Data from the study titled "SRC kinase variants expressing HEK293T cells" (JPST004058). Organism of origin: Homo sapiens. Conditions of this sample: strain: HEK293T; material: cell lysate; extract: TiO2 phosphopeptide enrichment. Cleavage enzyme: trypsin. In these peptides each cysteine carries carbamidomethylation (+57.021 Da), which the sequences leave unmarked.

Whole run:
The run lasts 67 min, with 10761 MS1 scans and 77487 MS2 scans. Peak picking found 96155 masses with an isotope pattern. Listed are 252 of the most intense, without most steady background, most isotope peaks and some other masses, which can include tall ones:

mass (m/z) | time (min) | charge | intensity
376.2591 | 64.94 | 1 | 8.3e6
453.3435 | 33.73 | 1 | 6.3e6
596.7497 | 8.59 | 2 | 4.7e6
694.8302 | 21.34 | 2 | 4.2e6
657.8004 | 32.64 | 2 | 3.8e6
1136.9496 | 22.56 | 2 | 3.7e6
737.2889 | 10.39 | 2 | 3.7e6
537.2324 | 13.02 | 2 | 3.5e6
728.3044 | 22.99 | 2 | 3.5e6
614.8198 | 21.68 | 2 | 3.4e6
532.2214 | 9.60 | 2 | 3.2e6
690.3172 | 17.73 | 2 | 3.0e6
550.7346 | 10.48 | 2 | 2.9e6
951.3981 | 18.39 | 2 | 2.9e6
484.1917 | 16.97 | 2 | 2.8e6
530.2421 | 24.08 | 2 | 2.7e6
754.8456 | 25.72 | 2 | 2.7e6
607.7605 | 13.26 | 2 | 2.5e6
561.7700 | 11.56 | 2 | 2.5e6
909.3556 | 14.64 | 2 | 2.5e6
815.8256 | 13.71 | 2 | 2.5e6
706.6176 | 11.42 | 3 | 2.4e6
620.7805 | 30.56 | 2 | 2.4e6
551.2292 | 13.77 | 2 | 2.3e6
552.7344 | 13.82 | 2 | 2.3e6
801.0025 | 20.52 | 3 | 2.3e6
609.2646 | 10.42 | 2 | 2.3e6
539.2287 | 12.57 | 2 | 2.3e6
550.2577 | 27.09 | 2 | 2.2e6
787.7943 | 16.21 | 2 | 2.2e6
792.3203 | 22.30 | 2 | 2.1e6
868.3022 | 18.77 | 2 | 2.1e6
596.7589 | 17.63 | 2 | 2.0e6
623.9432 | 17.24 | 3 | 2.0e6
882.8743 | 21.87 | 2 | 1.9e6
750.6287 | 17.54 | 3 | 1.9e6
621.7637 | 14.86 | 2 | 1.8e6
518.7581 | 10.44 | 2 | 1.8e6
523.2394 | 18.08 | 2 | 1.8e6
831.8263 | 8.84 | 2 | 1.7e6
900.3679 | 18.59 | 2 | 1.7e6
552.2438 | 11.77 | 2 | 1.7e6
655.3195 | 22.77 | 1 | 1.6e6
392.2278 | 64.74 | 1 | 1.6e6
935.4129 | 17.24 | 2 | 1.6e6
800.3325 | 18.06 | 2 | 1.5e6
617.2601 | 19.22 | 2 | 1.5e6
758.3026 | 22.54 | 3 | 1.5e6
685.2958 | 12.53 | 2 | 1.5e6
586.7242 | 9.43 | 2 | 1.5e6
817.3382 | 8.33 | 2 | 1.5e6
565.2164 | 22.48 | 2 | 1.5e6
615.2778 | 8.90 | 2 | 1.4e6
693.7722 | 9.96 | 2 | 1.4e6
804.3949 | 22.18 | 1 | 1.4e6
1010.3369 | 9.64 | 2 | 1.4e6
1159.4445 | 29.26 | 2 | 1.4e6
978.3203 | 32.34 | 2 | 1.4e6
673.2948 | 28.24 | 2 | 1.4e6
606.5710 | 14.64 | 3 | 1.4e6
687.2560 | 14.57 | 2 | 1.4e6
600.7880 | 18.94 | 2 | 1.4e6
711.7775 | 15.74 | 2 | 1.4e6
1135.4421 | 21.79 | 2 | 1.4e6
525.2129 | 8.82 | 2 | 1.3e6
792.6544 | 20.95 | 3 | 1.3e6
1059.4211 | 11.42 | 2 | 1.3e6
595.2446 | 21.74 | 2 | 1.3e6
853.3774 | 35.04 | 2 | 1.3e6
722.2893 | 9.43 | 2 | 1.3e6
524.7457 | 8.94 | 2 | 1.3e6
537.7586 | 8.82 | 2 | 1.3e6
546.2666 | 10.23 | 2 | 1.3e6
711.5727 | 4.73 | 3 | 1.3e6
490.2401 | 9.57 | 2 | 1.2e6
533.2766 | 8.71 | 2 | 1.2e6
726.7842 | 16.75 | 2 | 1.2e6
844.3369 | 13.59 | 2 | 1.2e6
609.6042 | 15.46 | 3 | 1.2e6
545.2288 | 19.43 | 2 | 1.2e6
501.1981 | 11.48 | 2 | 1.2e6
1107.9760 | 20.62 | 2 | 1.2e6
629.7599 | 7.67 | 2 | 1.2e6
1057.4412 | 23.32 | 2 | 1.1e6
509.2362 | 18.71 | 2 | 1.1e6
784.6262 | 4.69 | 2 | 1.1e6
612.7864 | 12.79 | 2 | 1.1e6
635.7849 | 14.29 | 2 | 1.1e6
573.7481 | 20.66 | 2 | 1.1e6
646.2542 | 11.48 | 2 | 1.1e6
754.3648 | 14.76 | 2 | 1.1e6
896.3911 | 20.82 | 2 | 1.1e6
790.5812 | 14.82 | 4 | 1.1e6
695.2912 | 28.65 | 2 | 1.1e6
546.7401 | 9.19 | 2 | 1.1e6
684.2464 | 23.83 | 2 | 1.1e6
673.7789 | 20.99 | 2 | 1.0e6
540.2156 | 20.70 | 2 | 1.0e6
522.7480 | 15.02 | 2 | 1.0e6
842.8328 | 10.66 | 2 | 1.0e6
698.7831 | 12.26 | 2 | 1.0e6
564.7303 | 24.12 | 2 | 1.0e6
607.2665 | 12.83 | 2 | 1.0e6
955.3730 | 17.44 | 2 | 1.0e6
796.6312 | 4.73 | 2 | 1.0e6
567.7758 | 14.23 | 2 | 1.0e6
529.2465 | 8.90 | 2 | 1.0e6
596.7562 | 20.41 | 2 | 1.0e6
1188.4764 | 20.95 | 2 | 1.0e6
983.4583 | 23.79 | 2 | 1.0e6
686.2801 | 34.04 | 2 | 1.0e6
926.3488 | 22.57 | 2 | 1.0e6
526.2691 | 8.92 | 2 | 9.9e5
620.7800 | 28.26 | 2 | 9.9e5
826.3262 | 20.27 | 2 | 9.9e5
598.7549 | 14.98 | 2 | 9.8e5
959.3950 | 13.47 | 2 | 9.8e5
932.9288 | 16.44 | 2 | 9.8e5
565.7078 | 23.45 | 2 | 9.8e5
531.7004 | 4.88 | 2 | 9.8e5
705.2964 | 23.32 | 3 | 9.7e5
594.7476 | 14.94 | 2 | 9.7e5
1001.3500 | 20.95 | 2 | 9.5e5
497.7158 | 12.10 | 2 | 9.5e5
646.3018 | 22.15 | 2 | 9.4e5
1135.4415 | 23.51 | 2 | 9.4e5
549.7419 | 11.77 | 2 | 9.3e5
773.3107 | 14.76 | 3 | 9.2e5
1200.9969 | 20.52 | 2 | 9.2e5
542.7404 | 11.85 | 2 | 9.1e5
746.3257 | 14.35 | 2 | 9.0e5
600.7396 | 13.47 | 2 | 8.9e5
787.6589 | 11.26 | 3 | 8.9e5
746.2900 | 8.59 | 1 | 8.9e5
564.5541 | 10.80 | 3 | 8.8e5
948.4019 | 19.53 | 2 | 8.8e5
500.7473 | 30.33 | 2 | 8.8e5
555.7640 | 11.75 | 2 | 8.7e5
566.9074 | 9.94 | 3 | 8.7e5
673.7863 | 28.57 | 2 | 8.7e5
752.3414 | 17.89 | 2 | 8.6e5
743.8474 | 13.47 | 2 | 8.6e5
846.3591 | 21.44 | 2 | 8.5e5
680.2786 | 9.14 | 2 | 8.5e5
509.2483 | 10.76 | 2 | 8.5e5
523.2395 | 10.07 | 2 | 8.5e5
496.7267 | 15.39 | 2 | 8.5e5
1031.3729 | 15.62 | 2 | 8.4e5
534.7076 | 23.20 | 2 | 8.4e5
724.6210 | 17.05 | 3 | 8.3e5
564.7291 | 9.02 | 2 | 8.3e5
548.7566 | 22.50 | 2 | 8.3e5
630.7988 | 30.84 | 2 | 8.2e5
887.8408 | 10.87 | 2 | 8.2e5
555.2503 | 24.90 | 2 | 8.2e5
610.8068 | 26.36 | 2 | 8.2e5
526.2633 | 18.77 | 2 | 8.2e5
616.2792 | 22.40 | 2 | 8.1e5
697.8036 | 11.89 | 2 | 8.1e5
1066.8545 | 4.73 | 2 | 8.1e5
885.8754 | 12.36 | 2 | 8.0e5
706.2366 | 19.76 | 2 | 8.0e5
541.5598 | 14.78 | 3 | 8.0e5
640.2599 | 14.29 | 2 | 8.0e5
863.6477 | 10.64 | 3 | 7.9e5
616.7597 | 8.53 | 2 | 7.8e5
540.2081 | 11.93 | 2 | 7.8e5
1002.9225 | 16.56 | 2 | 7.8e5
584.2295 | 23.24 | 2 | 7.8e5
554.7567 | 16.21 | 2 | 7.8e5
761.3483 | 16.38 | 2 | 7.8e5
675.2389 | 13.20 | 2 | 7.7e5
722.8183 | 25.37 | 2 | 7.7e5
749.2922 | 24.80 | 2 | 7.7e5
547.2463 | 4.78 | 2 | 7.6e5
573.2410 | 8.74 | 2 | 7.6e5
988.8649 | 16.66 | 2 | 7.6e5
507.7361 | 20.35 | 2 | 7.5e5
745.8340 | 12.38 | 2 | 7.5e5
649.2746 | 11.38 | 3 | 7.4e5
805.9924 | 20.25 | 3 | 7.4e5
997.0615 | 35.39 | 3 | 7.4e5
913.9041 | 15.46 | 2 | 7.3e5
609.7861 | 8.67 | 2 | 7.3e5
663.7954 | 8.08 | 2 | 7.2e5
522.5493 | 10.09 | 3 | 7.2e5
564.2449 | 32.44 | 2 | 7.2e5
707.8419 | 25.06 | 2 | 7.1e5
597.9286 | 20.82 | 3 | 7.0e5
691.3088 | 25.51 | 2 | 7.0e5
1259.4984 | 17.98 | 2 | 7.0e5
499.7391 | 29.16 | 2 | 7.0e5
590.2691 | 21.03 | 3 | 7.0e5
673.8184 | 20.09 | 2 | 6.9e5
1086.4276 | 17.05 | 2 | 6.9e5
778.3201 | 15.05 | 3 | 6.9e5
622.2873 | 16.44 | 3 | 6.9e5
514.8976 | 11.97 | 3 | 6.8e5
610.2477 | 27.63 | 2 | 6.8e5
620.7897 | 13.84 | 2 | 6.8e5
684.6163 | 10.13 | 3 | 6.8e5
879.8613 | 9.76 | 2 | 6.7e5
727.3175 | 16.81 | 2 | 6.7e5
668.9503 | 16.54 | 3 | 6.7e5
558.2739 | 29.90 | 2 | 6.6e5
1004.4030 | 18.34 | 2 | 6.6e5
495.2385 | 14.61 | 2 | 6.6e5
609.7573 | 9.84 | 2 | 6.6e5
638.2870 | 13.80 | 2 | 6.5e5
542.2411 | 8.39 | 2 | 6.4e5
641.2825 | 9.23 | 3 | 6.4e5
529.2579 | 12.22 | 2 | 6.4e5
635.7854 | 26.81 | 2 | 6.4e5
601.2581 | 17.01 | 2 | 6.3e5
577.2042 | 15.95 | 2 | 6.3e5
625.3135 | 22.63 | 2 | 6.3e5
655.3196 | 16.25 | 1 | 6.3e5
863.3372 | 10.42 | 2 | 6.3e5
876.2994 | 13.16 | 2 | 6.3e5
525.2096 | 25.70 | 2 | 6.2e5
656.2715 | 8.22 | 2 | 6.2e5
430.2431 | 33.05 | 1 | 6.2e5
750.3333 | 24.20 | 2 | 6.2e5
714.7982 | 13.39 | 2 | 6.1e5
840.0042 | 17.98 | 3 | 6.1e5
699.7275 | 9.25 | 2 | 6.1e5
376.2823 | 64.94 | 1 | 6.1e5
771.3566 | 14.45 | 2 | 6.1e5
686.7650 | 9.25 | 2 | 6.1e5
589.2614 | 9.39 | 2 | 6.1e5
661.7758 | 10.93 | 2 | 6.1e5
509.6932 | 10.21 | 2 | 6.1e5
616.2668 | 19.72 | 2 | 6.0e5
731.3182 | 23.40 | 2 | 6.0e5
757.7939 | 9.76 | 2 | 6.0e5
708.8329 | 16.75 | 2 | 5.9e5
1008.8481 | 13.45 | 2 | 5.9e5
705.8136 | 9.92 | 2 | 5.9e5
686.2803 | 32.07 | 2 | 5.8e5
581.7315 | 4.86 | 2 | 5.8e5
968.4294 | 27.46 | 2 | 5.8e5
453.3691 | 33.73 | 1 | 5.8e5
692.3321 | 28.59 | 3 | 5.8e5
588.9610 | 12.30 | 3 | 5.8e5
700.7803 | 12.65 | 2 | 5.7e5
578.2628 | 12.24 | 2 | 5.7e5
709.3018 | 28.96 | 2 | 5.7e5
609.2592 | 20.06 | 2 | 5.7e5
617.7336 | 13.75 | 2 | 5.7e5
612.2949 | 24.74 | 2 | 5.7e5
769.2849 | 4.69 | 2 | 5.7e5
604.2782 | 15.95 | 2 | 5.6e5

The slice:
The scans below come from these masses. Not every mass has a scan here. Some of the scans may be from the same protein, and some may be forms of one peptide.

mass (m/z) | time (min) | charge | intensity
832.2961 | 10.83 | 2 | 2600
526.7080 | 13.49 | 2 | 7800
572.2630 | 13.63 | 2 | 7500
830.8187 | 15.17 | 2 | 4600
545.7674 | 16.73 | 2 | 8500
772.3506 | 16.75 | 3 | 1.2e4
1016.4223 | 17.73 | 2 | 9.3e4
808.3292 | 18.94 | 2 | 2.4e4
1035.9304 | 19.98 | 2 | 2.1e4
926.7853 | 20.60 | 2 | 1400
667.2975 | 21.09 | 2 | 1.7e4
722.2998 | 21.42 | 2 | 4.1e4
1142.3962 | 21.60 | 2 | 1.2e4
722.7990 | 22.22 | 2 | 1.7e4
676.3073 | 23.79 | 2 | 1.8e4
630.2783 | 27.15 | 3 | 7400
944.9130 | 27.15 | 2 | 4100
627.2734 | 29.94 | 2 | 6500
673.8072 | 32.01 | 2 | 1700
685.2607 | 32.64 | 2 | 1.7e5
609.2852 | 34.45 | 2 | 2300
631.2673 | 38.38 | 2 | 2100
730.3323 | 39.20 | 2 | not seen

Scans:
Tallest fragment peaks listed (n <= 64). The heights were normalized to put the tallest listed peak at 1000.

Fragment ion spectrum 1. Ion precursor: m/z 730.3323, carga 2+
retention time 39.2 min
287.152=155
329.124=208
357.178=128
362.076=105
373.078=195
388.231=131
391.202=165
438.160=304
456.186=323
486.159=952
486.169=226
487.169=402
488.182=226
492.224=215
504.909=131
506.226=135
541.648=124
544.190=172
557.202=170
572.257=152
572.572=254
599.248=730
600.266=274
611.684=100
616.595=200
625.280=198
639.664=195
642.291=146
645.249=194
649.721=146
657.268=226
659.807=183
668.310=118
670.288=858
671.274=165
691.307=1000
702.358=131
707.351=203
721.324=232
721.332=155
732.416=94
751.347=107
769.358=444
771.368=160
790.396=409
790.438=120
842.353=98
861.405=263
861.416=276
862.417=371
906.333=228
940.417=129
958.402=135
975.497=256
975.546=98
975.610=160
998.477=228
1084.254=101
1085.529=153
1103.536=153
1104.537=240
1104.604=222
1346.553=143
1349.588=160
Top candidate: IY(ph)ELAVWDENK
Probability: 0.99
Annotated peaks:
691.307 → y5
861.405 → y7
1103.536 → y9
1346.553 → y10
486.159 → b3
599.248 → b4
670.288 → b5
769.358 → b6
1085.529 → y9-H2O
751.347 → b6-H2O
329.124 → a2
642.291 → a5
721.324 → precursor-H2O++
557.202 → internal-Y(ph)ELA

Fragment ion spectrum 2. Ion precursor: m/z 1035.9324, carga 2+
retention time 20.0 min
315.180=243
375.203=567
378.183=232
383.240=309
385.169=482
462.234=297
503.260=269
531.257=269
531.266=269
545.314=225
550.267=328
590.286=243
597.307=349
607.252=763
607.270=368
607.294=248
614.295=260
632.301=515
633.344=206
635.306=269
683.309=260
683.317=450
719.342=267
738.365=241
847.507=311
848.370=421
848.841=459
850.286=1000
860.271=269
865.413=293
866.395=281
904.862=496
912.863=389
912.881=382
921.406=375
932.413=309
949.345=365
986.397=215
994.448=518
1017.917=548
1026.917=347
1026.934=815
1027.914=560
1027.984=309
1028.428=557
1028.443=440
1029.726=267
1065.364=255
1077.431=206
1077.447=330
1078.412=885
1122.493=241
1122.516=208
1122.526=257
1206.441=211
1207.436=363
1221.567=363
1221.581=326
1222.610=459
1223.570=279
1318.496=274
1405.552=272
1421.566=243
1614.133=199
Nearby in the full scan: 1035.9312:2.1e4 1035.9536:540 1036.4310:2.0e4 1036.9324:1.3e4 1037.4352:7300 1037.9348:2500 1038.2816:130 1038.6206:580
Top candidate: VFQSSTSQEQVY(ph)NDCAK
Probability: 0.99
Annotated peaks:
378.183 → y3
607.252 → y5
850.286 → y6
949.345 → y7
1206.441 → y9
1421.566 → y11
848.841 → y14++
912.863 → y15++
986.397 → y16++
375.203 → b3
462.234 → b4
865.413 → b8
994.448 → b9
1122.516 → b10
1221.581 → b11
531.257 → b5-H2O
632.301 → b6-H2O
719.342 → b7-H2O
848.370 → b8-NH3
1026.917 → precursor-H2O++

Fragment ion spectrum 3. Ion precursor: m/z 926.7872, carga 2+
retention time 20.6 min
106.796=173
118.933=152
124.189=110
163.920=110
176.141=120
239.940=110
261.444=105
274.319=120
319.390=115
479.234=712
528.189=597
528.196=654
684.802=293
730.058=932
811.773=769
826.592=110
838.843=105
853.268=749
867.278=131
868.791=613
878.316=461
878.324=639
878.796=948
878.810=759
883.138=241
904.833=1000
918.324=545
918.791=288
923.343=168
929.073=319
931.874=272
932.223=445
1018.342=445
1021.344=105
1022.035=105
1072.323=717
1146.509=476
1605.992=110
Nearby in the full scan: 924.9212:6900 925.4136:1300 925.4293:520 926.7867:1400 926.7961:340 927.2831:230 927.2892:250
Top candidate: no confident match

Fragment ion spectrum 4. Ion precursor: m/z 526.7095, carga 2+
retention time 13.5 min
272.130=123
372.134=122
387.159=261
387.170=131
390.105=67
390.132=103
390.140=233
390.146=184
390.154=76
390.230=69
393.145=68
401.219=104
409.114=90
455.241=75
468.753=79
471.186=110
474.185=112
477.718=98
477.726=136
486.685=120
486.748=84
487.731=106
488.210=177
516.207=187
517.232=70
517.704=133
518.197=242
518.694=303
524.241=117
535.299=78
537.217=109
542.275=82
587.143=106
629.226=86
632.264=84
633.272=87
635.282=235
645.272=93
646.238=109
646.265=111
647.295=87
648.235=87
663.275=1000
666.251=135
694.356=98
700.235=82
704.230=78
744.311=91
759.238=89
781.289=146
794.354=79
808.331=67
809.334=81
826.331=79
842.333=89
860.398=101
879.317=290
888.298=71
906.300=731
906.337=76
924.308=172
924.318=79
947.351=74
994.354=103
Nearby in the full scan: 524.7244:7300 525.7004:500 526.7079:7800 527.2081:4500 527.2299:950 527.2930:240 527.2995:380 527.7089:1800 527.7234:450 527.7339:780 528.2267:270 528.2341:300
Top candidate: RDDEFY(ph)K
Probability: 0.99
Annotated peaks:
390.140 → y2
537.217 → y3
666.251 → y4
781.289 → y5
272.130 → b2
387.159 → b3
516.207 → b4
663.275 → b5
906.300 → b6
372.134 → y2-H2O
648.235 → y4-H2O
645.272 → b5-H2O
646.238 → b5-NH3
888.298 → b6-H2O
488.210 → a4
477.718 → precursor-H3PO4++
517.704 → precursor-H2O++
518.197 → precursor-NH3++
518.694 → precursor-NH3++ isotope

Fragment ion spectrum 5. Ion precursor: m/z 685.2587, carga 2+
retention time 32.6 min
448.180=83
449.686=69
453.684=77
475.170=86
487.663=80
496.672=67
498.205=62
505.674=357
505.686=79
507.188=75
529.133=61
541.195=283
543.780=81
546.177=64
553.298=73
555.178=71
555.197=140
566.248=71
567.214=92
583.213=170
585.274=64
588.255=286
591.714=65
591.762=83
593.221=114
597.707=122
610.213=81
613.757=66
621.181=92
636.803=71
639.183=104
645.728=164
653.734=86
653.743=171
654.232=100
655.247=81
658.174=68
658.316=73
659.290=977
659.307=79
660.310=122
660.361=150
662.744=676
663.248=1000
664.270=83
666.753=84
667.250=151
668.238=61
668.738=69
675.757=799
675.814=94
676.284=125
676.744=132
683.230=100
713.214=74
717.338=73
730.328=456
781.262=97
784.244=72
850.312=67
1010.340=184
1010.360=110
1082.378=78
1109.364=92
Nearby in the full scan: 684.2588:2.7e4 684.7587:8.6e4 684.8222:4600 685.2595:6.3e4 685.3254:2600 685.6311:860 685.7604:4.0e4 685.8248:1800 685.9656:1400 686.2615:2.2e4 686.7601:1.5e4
Top candidate: TEEGPTLS(ph)Y(ph)GR
Probability: 0.45
Lower-ranked matches: TEEGPT(ph)LSY(ph)GR, 0.10
These differ only in where the modification sits.
Annotated peaks (top candidate):
475.170 → y3
1010.360 → y8
505.686 → y8++
676.744 → precursor-NH3++

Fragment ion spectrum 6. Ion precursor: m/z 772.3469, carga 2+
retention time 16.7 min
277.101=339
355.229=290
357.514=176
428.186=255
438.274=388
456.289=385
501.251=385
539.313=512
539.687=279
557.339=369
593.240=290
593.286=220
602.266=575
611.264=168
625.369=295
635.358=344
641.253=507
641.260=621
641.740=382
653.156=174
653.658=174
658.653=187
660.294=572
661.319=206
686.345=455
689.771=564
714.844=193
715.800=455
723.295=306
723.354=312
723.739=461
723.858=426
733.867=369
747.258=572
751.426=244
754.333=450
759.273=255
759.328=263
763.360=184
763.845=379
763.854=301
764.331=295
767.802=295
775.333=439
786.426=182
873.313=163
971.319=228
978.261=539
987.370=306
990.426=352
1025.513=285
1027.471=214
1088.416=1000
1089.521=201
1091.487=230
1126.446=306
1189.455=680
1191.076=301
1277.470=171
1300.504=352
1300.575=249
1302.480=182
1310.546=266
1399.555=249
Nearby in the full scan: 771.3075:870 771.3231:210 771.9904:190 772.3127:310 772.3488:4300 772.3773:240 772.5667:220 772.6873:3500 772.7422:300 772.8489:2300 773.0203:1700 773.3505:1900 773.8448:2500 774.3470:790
Top candidate: LLQTTNNS(ph)PM(ox)NSK
Probability: 0.85
Lower-ranked matches: LLQTTNNSPM(ox)NS(ph)K, 0.10
These differ only in where the modification sits.
Annotated peaks (top candidate):
759.273 → y6
873.313 → y7
987.370 → y8
1088.416 → y9
1189.455 → y10
715.800 → y12++
355.229 → b3
456.289 → b4
557.339 → b5
1310.546 → b11
775.333 → y7-H3PO4
990.426 → y9-H3PO4
1091.487 → y10-H3PO4
1300.504 → y11-NH3
438.274 → b4-H2O
539.313 → b5-H2O
723.354 → precursor-H3PO4++
763.845 → precursor-NH3++
723.858 → precursor-H3PO4++ isotope

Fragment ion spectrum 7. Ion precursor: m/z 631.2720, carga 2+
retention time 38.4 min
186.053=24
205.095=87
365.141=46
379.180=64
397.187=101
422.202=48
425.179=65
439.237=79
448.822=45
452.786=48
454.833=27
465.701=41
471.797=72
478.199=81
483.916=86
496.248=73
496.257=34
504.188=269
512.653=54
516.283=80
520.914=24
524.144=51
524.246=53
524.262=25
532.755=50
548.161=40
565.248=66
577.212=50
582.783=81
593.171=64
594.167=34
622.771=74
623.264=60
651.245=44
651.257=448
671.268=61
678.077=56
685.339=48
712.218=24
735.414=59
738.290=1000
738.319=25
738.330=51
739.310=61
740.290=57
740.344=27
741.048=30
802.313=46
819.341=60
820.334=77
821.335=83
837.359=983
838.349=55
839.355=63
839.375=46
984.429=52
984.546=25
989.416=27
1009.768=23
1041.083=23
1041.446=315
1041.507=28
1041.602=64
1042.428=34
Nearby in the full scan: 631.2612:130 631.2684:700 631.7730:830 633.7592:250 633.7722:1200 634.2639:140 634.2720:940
Top candidate: GYGFVSFY(ph)NK
Probability: 0.99
Annotated peaks:
504.188 → y3
651.257 → y4
738.290 → y5
837.359 → y6
984.429 → y7
1041.446 → y8
425.179 → b4
819.341 → y6-H2O
820.334 → y6-NH3
740.344 → b7-H2O
397.187 → a4
577.212 → internal-VSFY(ph)

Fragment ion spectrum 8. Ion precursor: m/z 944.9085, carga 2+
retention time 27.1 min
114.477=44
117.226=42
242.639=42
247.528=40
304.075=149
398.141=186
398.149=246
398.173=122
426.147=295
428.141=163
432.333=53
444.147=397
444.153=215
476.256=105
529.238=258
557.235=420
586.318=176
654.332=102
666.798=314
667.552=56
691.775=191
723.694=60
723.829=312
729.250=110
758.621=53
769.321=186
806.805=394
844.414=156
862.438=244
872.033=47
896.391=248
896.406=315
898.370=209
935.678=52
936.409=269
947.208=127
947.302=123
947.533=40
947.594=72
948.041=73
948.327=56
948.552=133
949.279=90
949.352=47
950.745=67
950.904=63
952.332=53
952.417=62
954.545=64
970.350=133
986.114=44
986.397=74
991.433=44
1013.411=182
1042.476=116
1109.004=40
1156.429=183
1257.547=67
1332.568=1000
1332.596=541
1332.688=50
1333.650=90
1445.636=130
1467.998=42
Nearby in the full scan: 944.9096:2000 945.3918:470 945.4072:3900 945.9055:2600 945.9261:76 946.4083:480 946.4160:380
Top candidate: Y(ph)SLIPDEEEEKEEAK
Probability: 0.90
Annotated peaks:
1332.568 → y11
666.798 → y11++
1445.636 → y12
444.153 → b3
557.235 → b4
769.321 → b6
898.370 → b7
1156.429 → b9
586.318 → y5-H2O
844.414 → y7-H2O
426.147 → b3-H2O
529.238 → a4
936.409 → precursor-NH3++

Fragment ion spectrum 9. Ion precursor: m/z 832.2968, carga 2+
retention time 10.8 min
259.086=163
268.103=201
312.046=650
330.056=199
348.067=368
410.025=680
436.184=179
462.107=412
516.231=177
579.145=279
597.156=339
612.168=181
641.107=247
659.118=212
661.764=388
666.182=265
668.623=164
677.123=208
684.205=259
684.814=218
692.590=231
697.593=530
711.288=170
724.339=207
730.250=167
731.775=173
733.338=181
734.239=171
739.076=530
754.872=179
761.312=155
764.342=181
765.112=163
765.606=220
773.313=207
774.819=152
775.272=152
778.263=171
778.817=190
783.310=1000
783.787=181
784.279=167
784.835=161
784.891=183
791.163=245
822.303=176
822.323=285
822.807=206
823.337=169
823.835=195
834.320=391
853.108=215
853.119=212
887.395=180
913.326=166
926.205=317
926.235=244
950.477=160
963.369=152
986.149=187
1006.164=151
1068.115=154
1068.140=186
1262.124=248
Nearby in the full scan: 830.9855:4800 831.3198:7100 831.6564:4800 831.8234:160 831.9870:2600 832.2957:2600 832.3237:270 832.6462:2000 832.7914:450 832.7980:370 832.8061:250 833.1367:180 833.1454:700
Top candidate: NESSNAS(ph)EEEACEK
Probability: 0.50
Lower-ranked matches: NESS(ph)NASEEEACEK, 0.30; NES(ph)SNASEEEACEK, 0.10
These differ only in where the modification sits.
Annotated peaks (top candidate):
436.184 → y3
775.272 → y13++
963.369 → y8-H3PO4
661.764 → y12-H3PO4++
783.310 → precursor-H3PO4++

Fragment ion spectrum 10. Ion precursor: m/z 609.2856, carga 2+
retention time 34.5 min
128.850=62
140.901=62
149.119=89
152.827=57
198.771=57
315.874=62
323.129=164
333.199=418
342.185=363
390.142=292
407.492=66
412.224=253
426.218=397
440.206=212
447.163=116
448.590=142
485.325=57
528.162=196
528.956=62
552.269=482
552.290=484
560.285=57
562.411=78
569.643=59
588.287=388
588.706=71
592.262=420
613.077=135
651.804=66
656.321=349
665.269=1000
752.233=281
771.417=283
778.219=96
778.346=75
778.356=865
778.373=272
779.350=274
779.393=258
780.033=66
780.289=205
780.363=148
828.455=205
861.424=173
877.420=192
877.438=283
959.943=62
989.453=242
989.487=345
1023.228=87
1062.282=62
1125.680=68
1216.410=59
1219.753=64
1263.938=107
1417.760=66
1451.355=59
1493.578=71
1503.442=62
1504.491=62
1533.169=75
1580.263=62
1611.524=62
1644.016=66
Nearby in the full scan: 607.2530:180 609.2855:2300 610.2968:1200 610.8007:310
Top candidate: DPQVLFAGY(ph)K
Probability: 0.99
Annotated peaks:
390.142 → y2
447.163 → y3
665.269 → y5
778.356 → y6
877.420 → y7

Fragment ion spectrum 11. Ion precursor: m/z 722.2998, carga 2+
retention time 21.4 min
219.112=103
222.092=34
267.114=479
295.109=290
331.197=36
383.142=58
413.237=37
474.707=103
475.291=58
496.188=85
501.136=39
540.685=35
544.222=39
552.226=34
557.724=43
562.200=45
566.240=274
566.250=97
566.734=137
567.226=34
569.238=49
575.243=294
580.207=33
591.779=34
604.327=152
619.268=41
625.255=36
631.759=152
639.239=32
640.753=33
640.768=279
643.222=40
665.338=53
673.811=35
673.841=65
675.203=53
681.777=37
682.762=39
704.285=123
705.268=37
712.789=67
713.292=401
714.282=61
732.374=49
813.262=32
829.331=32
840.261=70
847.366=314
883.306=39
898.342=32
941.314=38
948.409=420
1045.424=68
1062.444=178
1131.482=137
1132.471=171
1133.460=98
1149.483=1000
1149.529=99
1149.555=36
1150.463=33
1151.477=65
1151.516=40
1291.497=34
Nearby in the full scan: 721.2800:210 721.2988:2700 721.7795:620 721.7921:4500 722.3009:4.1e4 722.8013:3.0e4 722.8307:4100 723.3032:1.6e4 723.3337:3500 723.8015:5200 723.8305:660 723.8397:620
Top candidate: YMSNTY(ph)EQLSK
Probability: 0.99
Annotated peaks:
475.291 → y4
604.327 → y5
847.366 → y6
948.409 → y7
474.707 → y7++
1062.444 → y8
1149.483 → y9
575.243 → y9++
640.768 → y10++
295.109 → b2
496.188 → b4
840.261 → b6
1045.424 → y8-NH3
1131.482 → y9-H2O
1132.471 → y9-NH3
566.240 → y9-H2O++
566.734 → y9-NH3++
631.759 → y10-H2O++
580.207 → b5-NH3
267.114 → a2
713.292 → precursor-H2O++
501.136 → internal-Y(ph)EQ

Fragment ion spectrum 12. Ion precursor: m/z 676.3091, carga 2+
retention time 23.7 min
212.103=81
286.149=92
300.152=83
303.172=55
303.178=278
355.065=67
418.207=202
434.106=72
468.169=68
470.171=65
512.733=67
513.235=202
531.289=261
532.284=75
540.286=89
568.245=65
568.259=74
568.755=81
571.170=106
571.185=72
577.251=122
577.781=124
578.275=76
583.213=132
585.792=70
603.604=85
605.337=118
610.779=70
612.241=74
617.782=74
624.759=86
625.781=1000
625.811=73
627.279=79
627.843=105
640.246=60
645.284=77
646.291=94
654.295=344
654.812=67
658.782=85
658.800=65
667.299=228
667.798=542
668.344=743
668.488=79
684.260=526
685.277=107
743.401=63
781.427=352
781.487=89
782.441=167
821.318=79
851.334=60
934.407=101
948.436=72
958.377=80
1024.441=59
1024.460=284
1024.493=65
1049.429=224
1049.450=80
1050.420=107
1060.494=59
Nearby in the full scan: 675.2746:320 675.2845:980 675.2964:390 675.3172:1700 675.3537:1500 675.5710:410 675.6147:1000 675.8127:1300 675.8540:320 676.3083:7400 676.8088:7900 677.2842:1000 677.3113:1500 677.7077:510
Top candidate: TPEY(ph)LHIDQR
Probability: 0.99
Annotated peaks:
303.178 → y2
418.207 → y3
531.289 → y4
668.344 → y5
781.427 → y6
1024.460 → y7
512.733 → y7++
577.251 → y8++
625.781 → y9++
571.185 → b4
684.260 → b5
821.318 → b6
934.407 → b7
1049.429 → b8
286.149 → y2-NH3
568.245 → y8-H2O++
300.152 → a3
667.299 → precursor-H2O++
667.798 → precursor-NH3++
583.213 → internal-PEY(ph)L

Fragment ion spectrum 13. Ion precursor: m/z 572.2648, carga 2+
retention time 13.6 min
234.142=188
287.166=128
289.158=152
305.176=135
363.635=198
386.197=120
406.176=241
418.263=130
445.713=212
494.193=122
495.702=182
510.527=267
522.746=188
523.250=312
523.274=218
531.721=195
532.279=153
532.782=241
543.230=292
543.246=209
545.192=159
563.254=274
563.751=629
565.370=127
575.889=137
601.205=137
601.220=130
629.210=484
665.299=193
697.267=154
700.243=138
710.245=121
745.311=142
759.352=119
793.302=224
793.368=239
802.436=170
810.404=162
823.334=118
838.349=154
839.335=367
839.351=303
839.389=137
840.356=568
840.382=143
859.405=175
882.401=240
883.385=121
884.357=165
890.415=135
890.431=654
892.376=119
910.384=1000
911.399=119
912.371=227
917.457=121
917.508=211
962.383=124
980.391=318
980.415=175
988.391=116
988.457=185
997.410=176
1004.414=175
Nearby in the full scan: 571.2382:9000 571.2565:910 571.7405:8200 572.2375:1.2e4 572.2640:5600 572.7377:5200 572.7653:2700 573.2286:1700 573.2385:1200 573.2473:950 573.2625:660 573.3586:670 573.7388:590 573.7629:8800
Top candidate: NRDY(ph)PLASK
Probability: 0.99
Annotated peaks:
234.142 → y2
305.176 → y3
418.263 → y4
629.210 → b4
363.635 → b5++
839.351 → b6
910.384 → b7
997.410 → b8
892.376 → b7-H2O
980.391 → b8-NH3
523.274 → precursor-H3PO4++
563.254 → precursor-H2O++
563.751 → precursor-NH3++

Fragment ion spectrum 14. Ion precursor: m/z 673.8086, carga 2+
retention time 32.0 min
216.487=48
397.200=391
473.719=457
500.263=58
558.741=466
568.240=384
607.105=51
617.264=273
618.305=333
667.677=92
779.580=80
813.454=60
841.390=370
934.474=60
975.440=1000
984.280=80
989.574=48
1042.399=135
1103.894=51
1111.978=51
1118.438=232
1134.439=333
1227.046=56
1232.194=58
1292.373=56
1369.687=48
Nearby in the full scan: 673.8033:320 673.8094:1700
Top candidate: LVCDEIY(ph)NIK
Probability: 0.60
Annotated peaks:
1134.439 → y8
617.264 → b5
841.390 → y6-H2O

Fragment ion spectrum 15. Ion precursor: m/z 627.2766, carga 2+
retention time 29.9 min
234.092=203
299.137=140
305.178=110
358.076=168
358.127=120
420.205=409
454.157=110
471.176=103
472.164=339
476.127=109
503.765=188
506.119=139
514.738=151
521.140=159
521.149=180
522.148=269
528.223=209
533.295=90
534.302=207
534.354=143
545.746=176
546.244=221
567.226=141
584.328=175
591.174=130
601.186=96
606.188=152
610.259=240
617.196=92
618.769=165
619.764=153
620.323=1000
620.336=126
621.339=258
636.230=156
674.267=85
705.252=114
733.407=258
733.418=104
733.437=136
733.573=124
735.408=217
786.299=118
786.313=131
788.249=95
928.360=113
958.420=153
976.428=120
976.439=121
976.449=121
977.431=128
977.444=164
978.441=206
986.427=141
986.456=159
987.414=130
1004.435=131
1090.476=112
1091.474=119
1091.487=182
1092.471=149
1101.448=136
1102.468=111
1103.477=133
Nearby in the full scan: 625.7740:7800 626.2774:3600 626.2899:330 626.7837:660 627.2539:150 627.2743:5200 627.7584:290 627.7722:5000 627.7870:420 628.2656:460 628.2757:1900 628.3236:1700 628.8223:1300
Top candidate: YNY(ph)LSLDSAK
Probability: 0.98
Annotated peaks:
305.178 → y3
420.205 → y4
533.295 → y5
620.323 → y6
733.407 → y7
976.439 → y8
1090.476 → y9
545.746 → y9++
521.140 → b3
958.420 → y8-H2O
617.196 → b4-NH3
618.769 → precursor-NH3++
546.244 → y9++ isotope
1091.474 → y9 isotope
1092.471 → y9 2nd isotope

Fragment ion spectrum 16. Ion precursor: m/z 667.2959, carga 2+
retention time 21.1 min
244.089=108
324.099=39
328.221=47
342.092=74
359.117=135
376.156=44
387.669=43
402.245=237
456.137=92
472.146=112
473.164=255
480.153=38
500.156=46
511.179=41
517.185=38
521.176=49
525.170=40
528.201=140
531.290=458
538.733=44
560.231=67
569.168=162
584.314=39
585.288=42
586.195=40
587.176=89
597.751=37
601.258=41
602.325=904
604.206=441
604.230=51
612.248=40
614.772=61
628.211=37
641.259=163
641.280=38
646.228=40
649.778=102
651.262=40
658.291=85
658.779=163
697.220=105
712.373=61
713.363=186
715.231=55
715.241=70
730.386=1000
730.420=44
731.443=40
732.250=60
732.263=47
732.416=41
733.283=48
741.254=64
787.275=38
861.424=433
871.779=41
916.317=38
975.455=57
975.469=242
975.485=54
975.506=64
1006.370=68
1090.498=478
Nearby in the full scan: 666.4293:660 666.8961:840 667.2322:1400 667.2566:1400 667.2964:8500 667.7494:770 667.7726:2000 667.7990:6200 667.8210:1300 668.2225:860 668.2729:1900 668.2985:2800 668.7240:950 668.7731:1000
Top candidate: DQDNMQAELNR
Probability: 0.99
Annotated peaks:
402.245 → y3
531.290 → y4
602.325 → y5
730.386 → y6
861.424 → y7
975.469 → y8
1090.498 → y9
244.089 → b2
359.117 → b3
473.164 → b4
604.206 → b5
732.263 → b6
584.314 → y5-H2O
712.373 → y6-H2O
713.363 → y6-NH3
342.092 → b3-NH3
456.137 → b4-NH3
586.195 → b5-H2O
587.176 → b5-NH3
715.231 → b6-NH3
658.291 → precursor-H2O++
658.779 → precursor-NH3++

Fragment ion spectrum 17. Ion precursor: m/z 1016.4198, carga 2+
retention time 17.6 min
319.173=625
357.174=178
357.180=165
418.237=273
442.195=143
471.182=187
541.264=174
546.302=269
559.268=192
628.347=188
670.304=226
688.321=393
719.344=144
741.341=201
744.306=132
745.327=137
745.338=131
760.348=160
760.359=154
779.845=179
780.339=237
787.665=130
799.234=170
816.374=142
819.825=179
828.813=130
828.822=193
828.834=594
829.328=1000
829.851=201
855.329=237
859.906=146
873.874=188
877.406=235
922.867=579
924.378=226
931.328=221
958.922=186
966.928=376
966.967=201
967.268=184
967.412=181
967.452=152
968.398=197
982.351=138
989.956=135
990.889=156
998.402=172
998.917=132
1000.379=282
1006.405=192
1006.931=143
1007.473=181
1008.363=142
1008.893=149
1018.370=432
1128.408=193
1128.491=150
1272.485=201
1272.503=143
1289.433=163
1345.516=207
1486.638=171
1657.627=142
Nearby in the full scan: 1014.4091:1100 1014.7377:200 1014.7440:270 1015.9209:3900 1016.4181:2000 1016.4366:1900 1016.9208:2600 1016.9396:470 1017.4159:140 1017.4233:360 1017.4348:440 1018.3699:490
Top candidate: SVSTPSEAGSQDS(ph)GDGAVGSR selected as M+1
Probability: 0.90
Annotated peaks:
319.173 → y3
418.237 → y4
546.302 → y6
1000.379 → y10
1272.485 → y13
828.834 → y17++
922.867 → y19++
559.268 → b6
688.321 → b7
816.374 → b9
982.351 → y10-H2O
779.845 → y17-H3PO4++
819.825 → y17-H2O++
873.874 → y19-H3PO4++
357.174 → b4-H2O
541.264 → b6-H2O
670.304 → b7-H2O
741.341 → b8-H2O
1128.491 → b12-H2O
966.928 → precursor-H3PO4++
1006.931 → precursor-H2O++
442.195 → internal-PSEAG

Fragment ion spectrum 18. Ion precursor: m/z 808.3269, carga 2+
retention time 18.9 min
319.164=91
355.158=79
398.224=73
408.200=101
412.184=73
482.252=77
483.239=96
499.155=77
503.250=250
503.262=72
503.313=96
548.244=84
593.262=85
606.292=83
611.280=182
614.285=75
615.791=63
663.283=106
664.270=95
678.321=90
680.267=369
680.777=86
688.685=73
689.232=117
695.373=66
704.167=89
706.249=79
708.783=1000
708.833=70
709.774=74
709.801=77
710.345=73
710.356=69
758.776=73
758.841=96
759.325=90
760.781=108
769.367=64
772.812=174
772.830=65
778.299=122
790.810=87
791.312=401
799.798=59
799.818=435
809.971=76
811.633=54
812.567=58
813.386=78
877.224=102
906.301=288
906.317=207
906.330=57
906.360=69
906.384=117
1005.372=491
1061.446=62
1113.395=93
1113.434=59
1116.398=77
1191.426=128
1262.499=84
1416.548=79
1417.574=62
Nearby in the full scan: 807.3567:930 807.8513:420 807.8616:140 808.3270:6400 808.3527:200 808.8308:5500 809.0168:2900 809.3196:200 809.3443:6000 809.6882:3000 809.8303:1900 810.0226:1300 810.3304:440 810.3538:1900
Top candidate: AQGPAGEVY(ph)CPSGDK
Probability: 0.99
Annotated peaks:
319.164 → y3
503.250 → y5
663.283 → y6
906.301 → y7
1005.372 → y8
1191.426 → y10
1262.499 → y11
680.267 → y12++
1416.548 → y13
708.783 → y13++
772.812 → y14++
611.280 → b7
710.345 → b8
1113.395 → b10
1116.398 → y9-H2O
593.262 → b7-H2O
759.325 → precursor-H3PO4++
799.818 → precursor-NH3++

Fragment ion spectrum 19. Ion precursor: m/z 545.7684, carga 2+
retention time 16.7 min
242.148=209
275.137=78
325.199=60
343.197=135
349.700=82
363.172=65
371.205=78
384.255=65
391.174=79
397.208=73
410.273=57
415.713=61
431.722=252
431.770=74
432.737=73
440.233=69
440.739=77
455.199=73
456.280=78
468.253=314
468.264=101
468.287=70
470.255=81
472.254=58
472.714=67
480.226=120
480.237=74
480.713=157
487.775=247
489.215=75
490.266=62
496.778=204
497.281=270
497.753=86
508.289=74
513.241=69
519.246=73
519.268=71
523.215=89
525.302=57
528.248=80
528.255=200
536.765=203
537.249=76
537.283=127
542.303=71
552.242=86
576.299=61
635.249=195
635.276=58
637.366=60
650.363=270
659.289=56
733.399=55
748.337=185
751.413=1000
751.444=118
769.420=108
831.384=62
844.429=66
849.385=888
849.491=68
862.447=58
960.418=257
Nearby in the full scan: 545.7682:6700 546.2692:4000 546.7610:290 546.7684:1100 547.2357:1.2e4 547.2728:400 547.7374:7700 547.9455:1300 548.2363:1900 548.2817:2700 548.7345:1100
Top candidate: LQTLS(ph)PSHK
Probability: 0.98
Annotated peaks:
371.205 → y3
468.253 → y4
635.249 → y5
748.337 → y6
849.385 → y7
242.148 → b2
343.197 → b3
456.280 → b4
472.714 → b8++
650.363 → y6-H3PO4
751.413 → y7-H3PO4
960.418 → y8-NH3
440.233 → y8-H3PO4++
480.713 → y8-NH3++
525.302 → b5-H3PO4
496.778 → precursor-H3PO4++
536.765 → precursor-H2O++
537.249 → precursor-NH3++
440.739 → y8-H3PO4++ isotope

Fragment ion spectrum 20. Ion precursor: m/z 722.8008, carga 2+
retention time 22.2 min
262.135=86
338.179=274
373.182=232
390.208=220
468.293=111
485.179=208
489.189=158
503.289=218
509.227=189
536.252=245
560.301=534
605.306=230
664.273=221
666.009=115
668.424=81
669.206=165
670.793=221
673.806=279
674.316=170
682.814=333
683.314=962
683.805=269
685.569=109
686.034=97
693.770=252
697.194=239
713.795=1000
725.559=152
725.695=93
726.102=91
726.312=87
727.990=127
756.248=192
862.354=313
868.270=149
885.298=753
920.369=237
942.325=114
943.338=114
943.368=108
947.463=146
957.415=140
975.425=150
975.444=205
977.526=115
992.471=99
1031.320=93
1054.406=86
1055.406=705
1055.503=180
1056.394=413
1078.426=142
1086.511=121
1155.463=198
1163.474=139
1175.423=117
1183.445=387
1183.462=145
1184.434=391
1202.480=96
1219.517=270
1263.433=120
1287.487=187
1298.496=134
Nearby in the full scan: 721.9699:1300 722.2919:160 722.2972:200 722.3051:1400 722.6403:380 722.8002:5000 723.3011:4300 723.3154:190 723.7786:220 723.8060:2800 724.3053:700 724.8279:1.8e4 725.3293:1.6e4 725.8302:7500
Top candidate: RLY(ph)Y(ph)EGLQDK
Probability: 0.99
Annotated peaks:
262.135 → y2
503.289 → y4
560.301 → y5
1175.423 → y8
756.248 → b4
885.298 → b5
942.325 → b6
1055.406 → b7
1183.462 → b8
1298.496 → b9
868.270 → b5-NH3
1155.463 → a8
673.806 → precursor-H3PO4++
713.795 → precursor-H2O++

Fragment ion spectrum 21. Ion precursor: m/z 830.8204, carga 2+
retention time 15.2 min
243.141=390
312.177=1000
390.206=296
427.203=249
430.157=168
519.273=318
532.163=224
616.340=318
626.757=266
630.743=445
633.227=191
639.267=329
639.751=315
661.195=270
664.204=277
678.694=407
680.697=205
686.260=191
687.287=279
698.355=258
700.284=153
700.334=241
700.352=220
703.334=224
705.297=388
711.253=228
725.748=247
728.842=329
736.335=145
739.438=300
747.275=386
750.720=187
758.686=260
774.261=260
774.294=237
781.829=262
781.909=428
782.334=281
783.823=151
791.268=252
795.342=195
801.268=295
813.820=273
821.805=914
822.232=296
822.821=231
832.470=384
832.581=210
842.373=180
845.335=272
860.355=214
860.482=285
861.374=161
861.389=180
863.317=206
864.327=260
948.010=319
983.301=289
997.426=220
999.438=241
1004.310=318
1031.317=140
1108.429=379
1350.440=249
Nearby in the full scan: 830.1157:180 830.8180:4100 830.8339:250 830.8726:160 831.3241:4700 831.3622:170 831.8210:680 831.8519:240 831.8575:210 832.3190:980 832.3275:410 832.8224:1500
Top candidate: YFS(ph)ADHCSSVDHR
Probability: 0.99
Annotated peaks:
312.177 → y2
427.203 → y3
700.334 → y6
860.355 → y7
997.426 → y8
664.204 → b5
801.268 → b6
626.757 → y11-H3PO4++
700.284 → y12-H3PO4++
863.317 → b7-H3PO4
781.829 → precursor-H3PO4++
821.805 → precursor-H2O++
782.334 → precursor-H3PO4++ isotope

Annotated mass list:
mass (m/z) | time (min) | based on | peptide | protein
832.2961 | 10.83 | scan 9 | NESSNAS(ph)EEEACEK (site uncertain) | RANBP3
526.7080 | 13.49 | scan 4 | RDDEFY(ph)K | USP4
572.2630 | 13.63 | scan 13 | NRDY(ph)PLASK | IMPDH2 (or a close relative)
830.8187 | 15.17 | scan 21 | YFS(ph)ADHCSSVDHR | ZNF318
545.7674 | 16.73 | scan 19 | LQTLS(ph)PSHK | ZC2HC1A
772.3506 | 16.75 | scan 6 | LLQTTNNS(ph)PM(ox)NSK (site uncertain) | GTPBP1
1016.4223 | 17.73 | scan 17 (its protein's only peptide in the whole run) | SVSTPSEAGSQDS(ph)GDGAVGSR selected as M+1 | DYNC1I2 (rests on one peptide)
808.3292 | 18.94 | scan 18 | AQGPAGEVY(ph)CPSGDK | IRF2BP1
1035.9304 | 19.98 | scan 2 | VFQSSTSQEQVY(ph)NDCAK | KIF5B
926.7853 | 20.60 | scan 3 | unknown | -
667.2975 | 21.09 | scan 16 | DQDNMQAELNR | KIF5B
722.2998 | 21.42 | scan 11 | YMSNTY(ph)EQLSK | USP4
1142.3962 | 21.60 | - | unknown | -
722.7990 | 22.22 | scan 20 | RLY(ph)Y(ph)EGLQDK | HGS
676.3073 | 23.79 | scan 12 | TPEY(ph)LHIDQR | GTPBP1
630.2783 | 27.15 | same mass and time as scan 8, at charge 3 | Y(ph)SLIPDEEEEKEEAK | ZCCHC17
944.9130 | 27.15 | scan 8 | Y(ph)SLIPDEEEEKEEAK | ZCCHC17
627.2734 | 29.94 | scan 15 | YNY(ph)LSLDSAK | MYO1B
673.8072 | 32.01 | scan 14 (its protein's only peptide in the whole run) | LVCDEIY(ph)NIK (uncertain) | EIF2AK4, if the peptide is right (rests on one peptide)
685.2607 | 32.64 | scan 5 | TEEGPTLS(ph)Y(ph)GR (only a guess) | MATR3, if the peptide is right
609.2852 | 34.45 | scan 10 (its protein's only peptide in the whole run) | DPQVLFAGY(ph)K | POLR2J3 (or a close relative) (rests on one peptide)
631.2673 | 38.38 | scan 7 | GYGFVSFY(ph)NK | TIAL1
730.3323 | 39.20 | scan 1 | IY(ph)ELAVWDENK | ZNF318

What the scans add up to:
- Scans 1 and 21: 2 peptides of Zinc finger protein 318 (ZNF318, Q5VUA4). These scans cover residues 639-651 and 1953-1963 of its 2279 residues.
- Scans 2 and 16: 2 peptides of Kinesin-1 heavy chain (KIF5B, P33176). These scans cover residues 51-67 and 466-476 of its 963 residues.
- Scans 4 and 11: 2 peptides of Ubiquitin carboxyl-terminal hydrolase 4 (USP4, Q13107). These scans cover residues 187-197 and 923-929 of its 963 residues.
- Scans 6 and 12: 2 peptides of GTP-binding protein 1 (GTPBP1, O00178). These scans cover residues 547-556 and 573-585 of its 669 residues.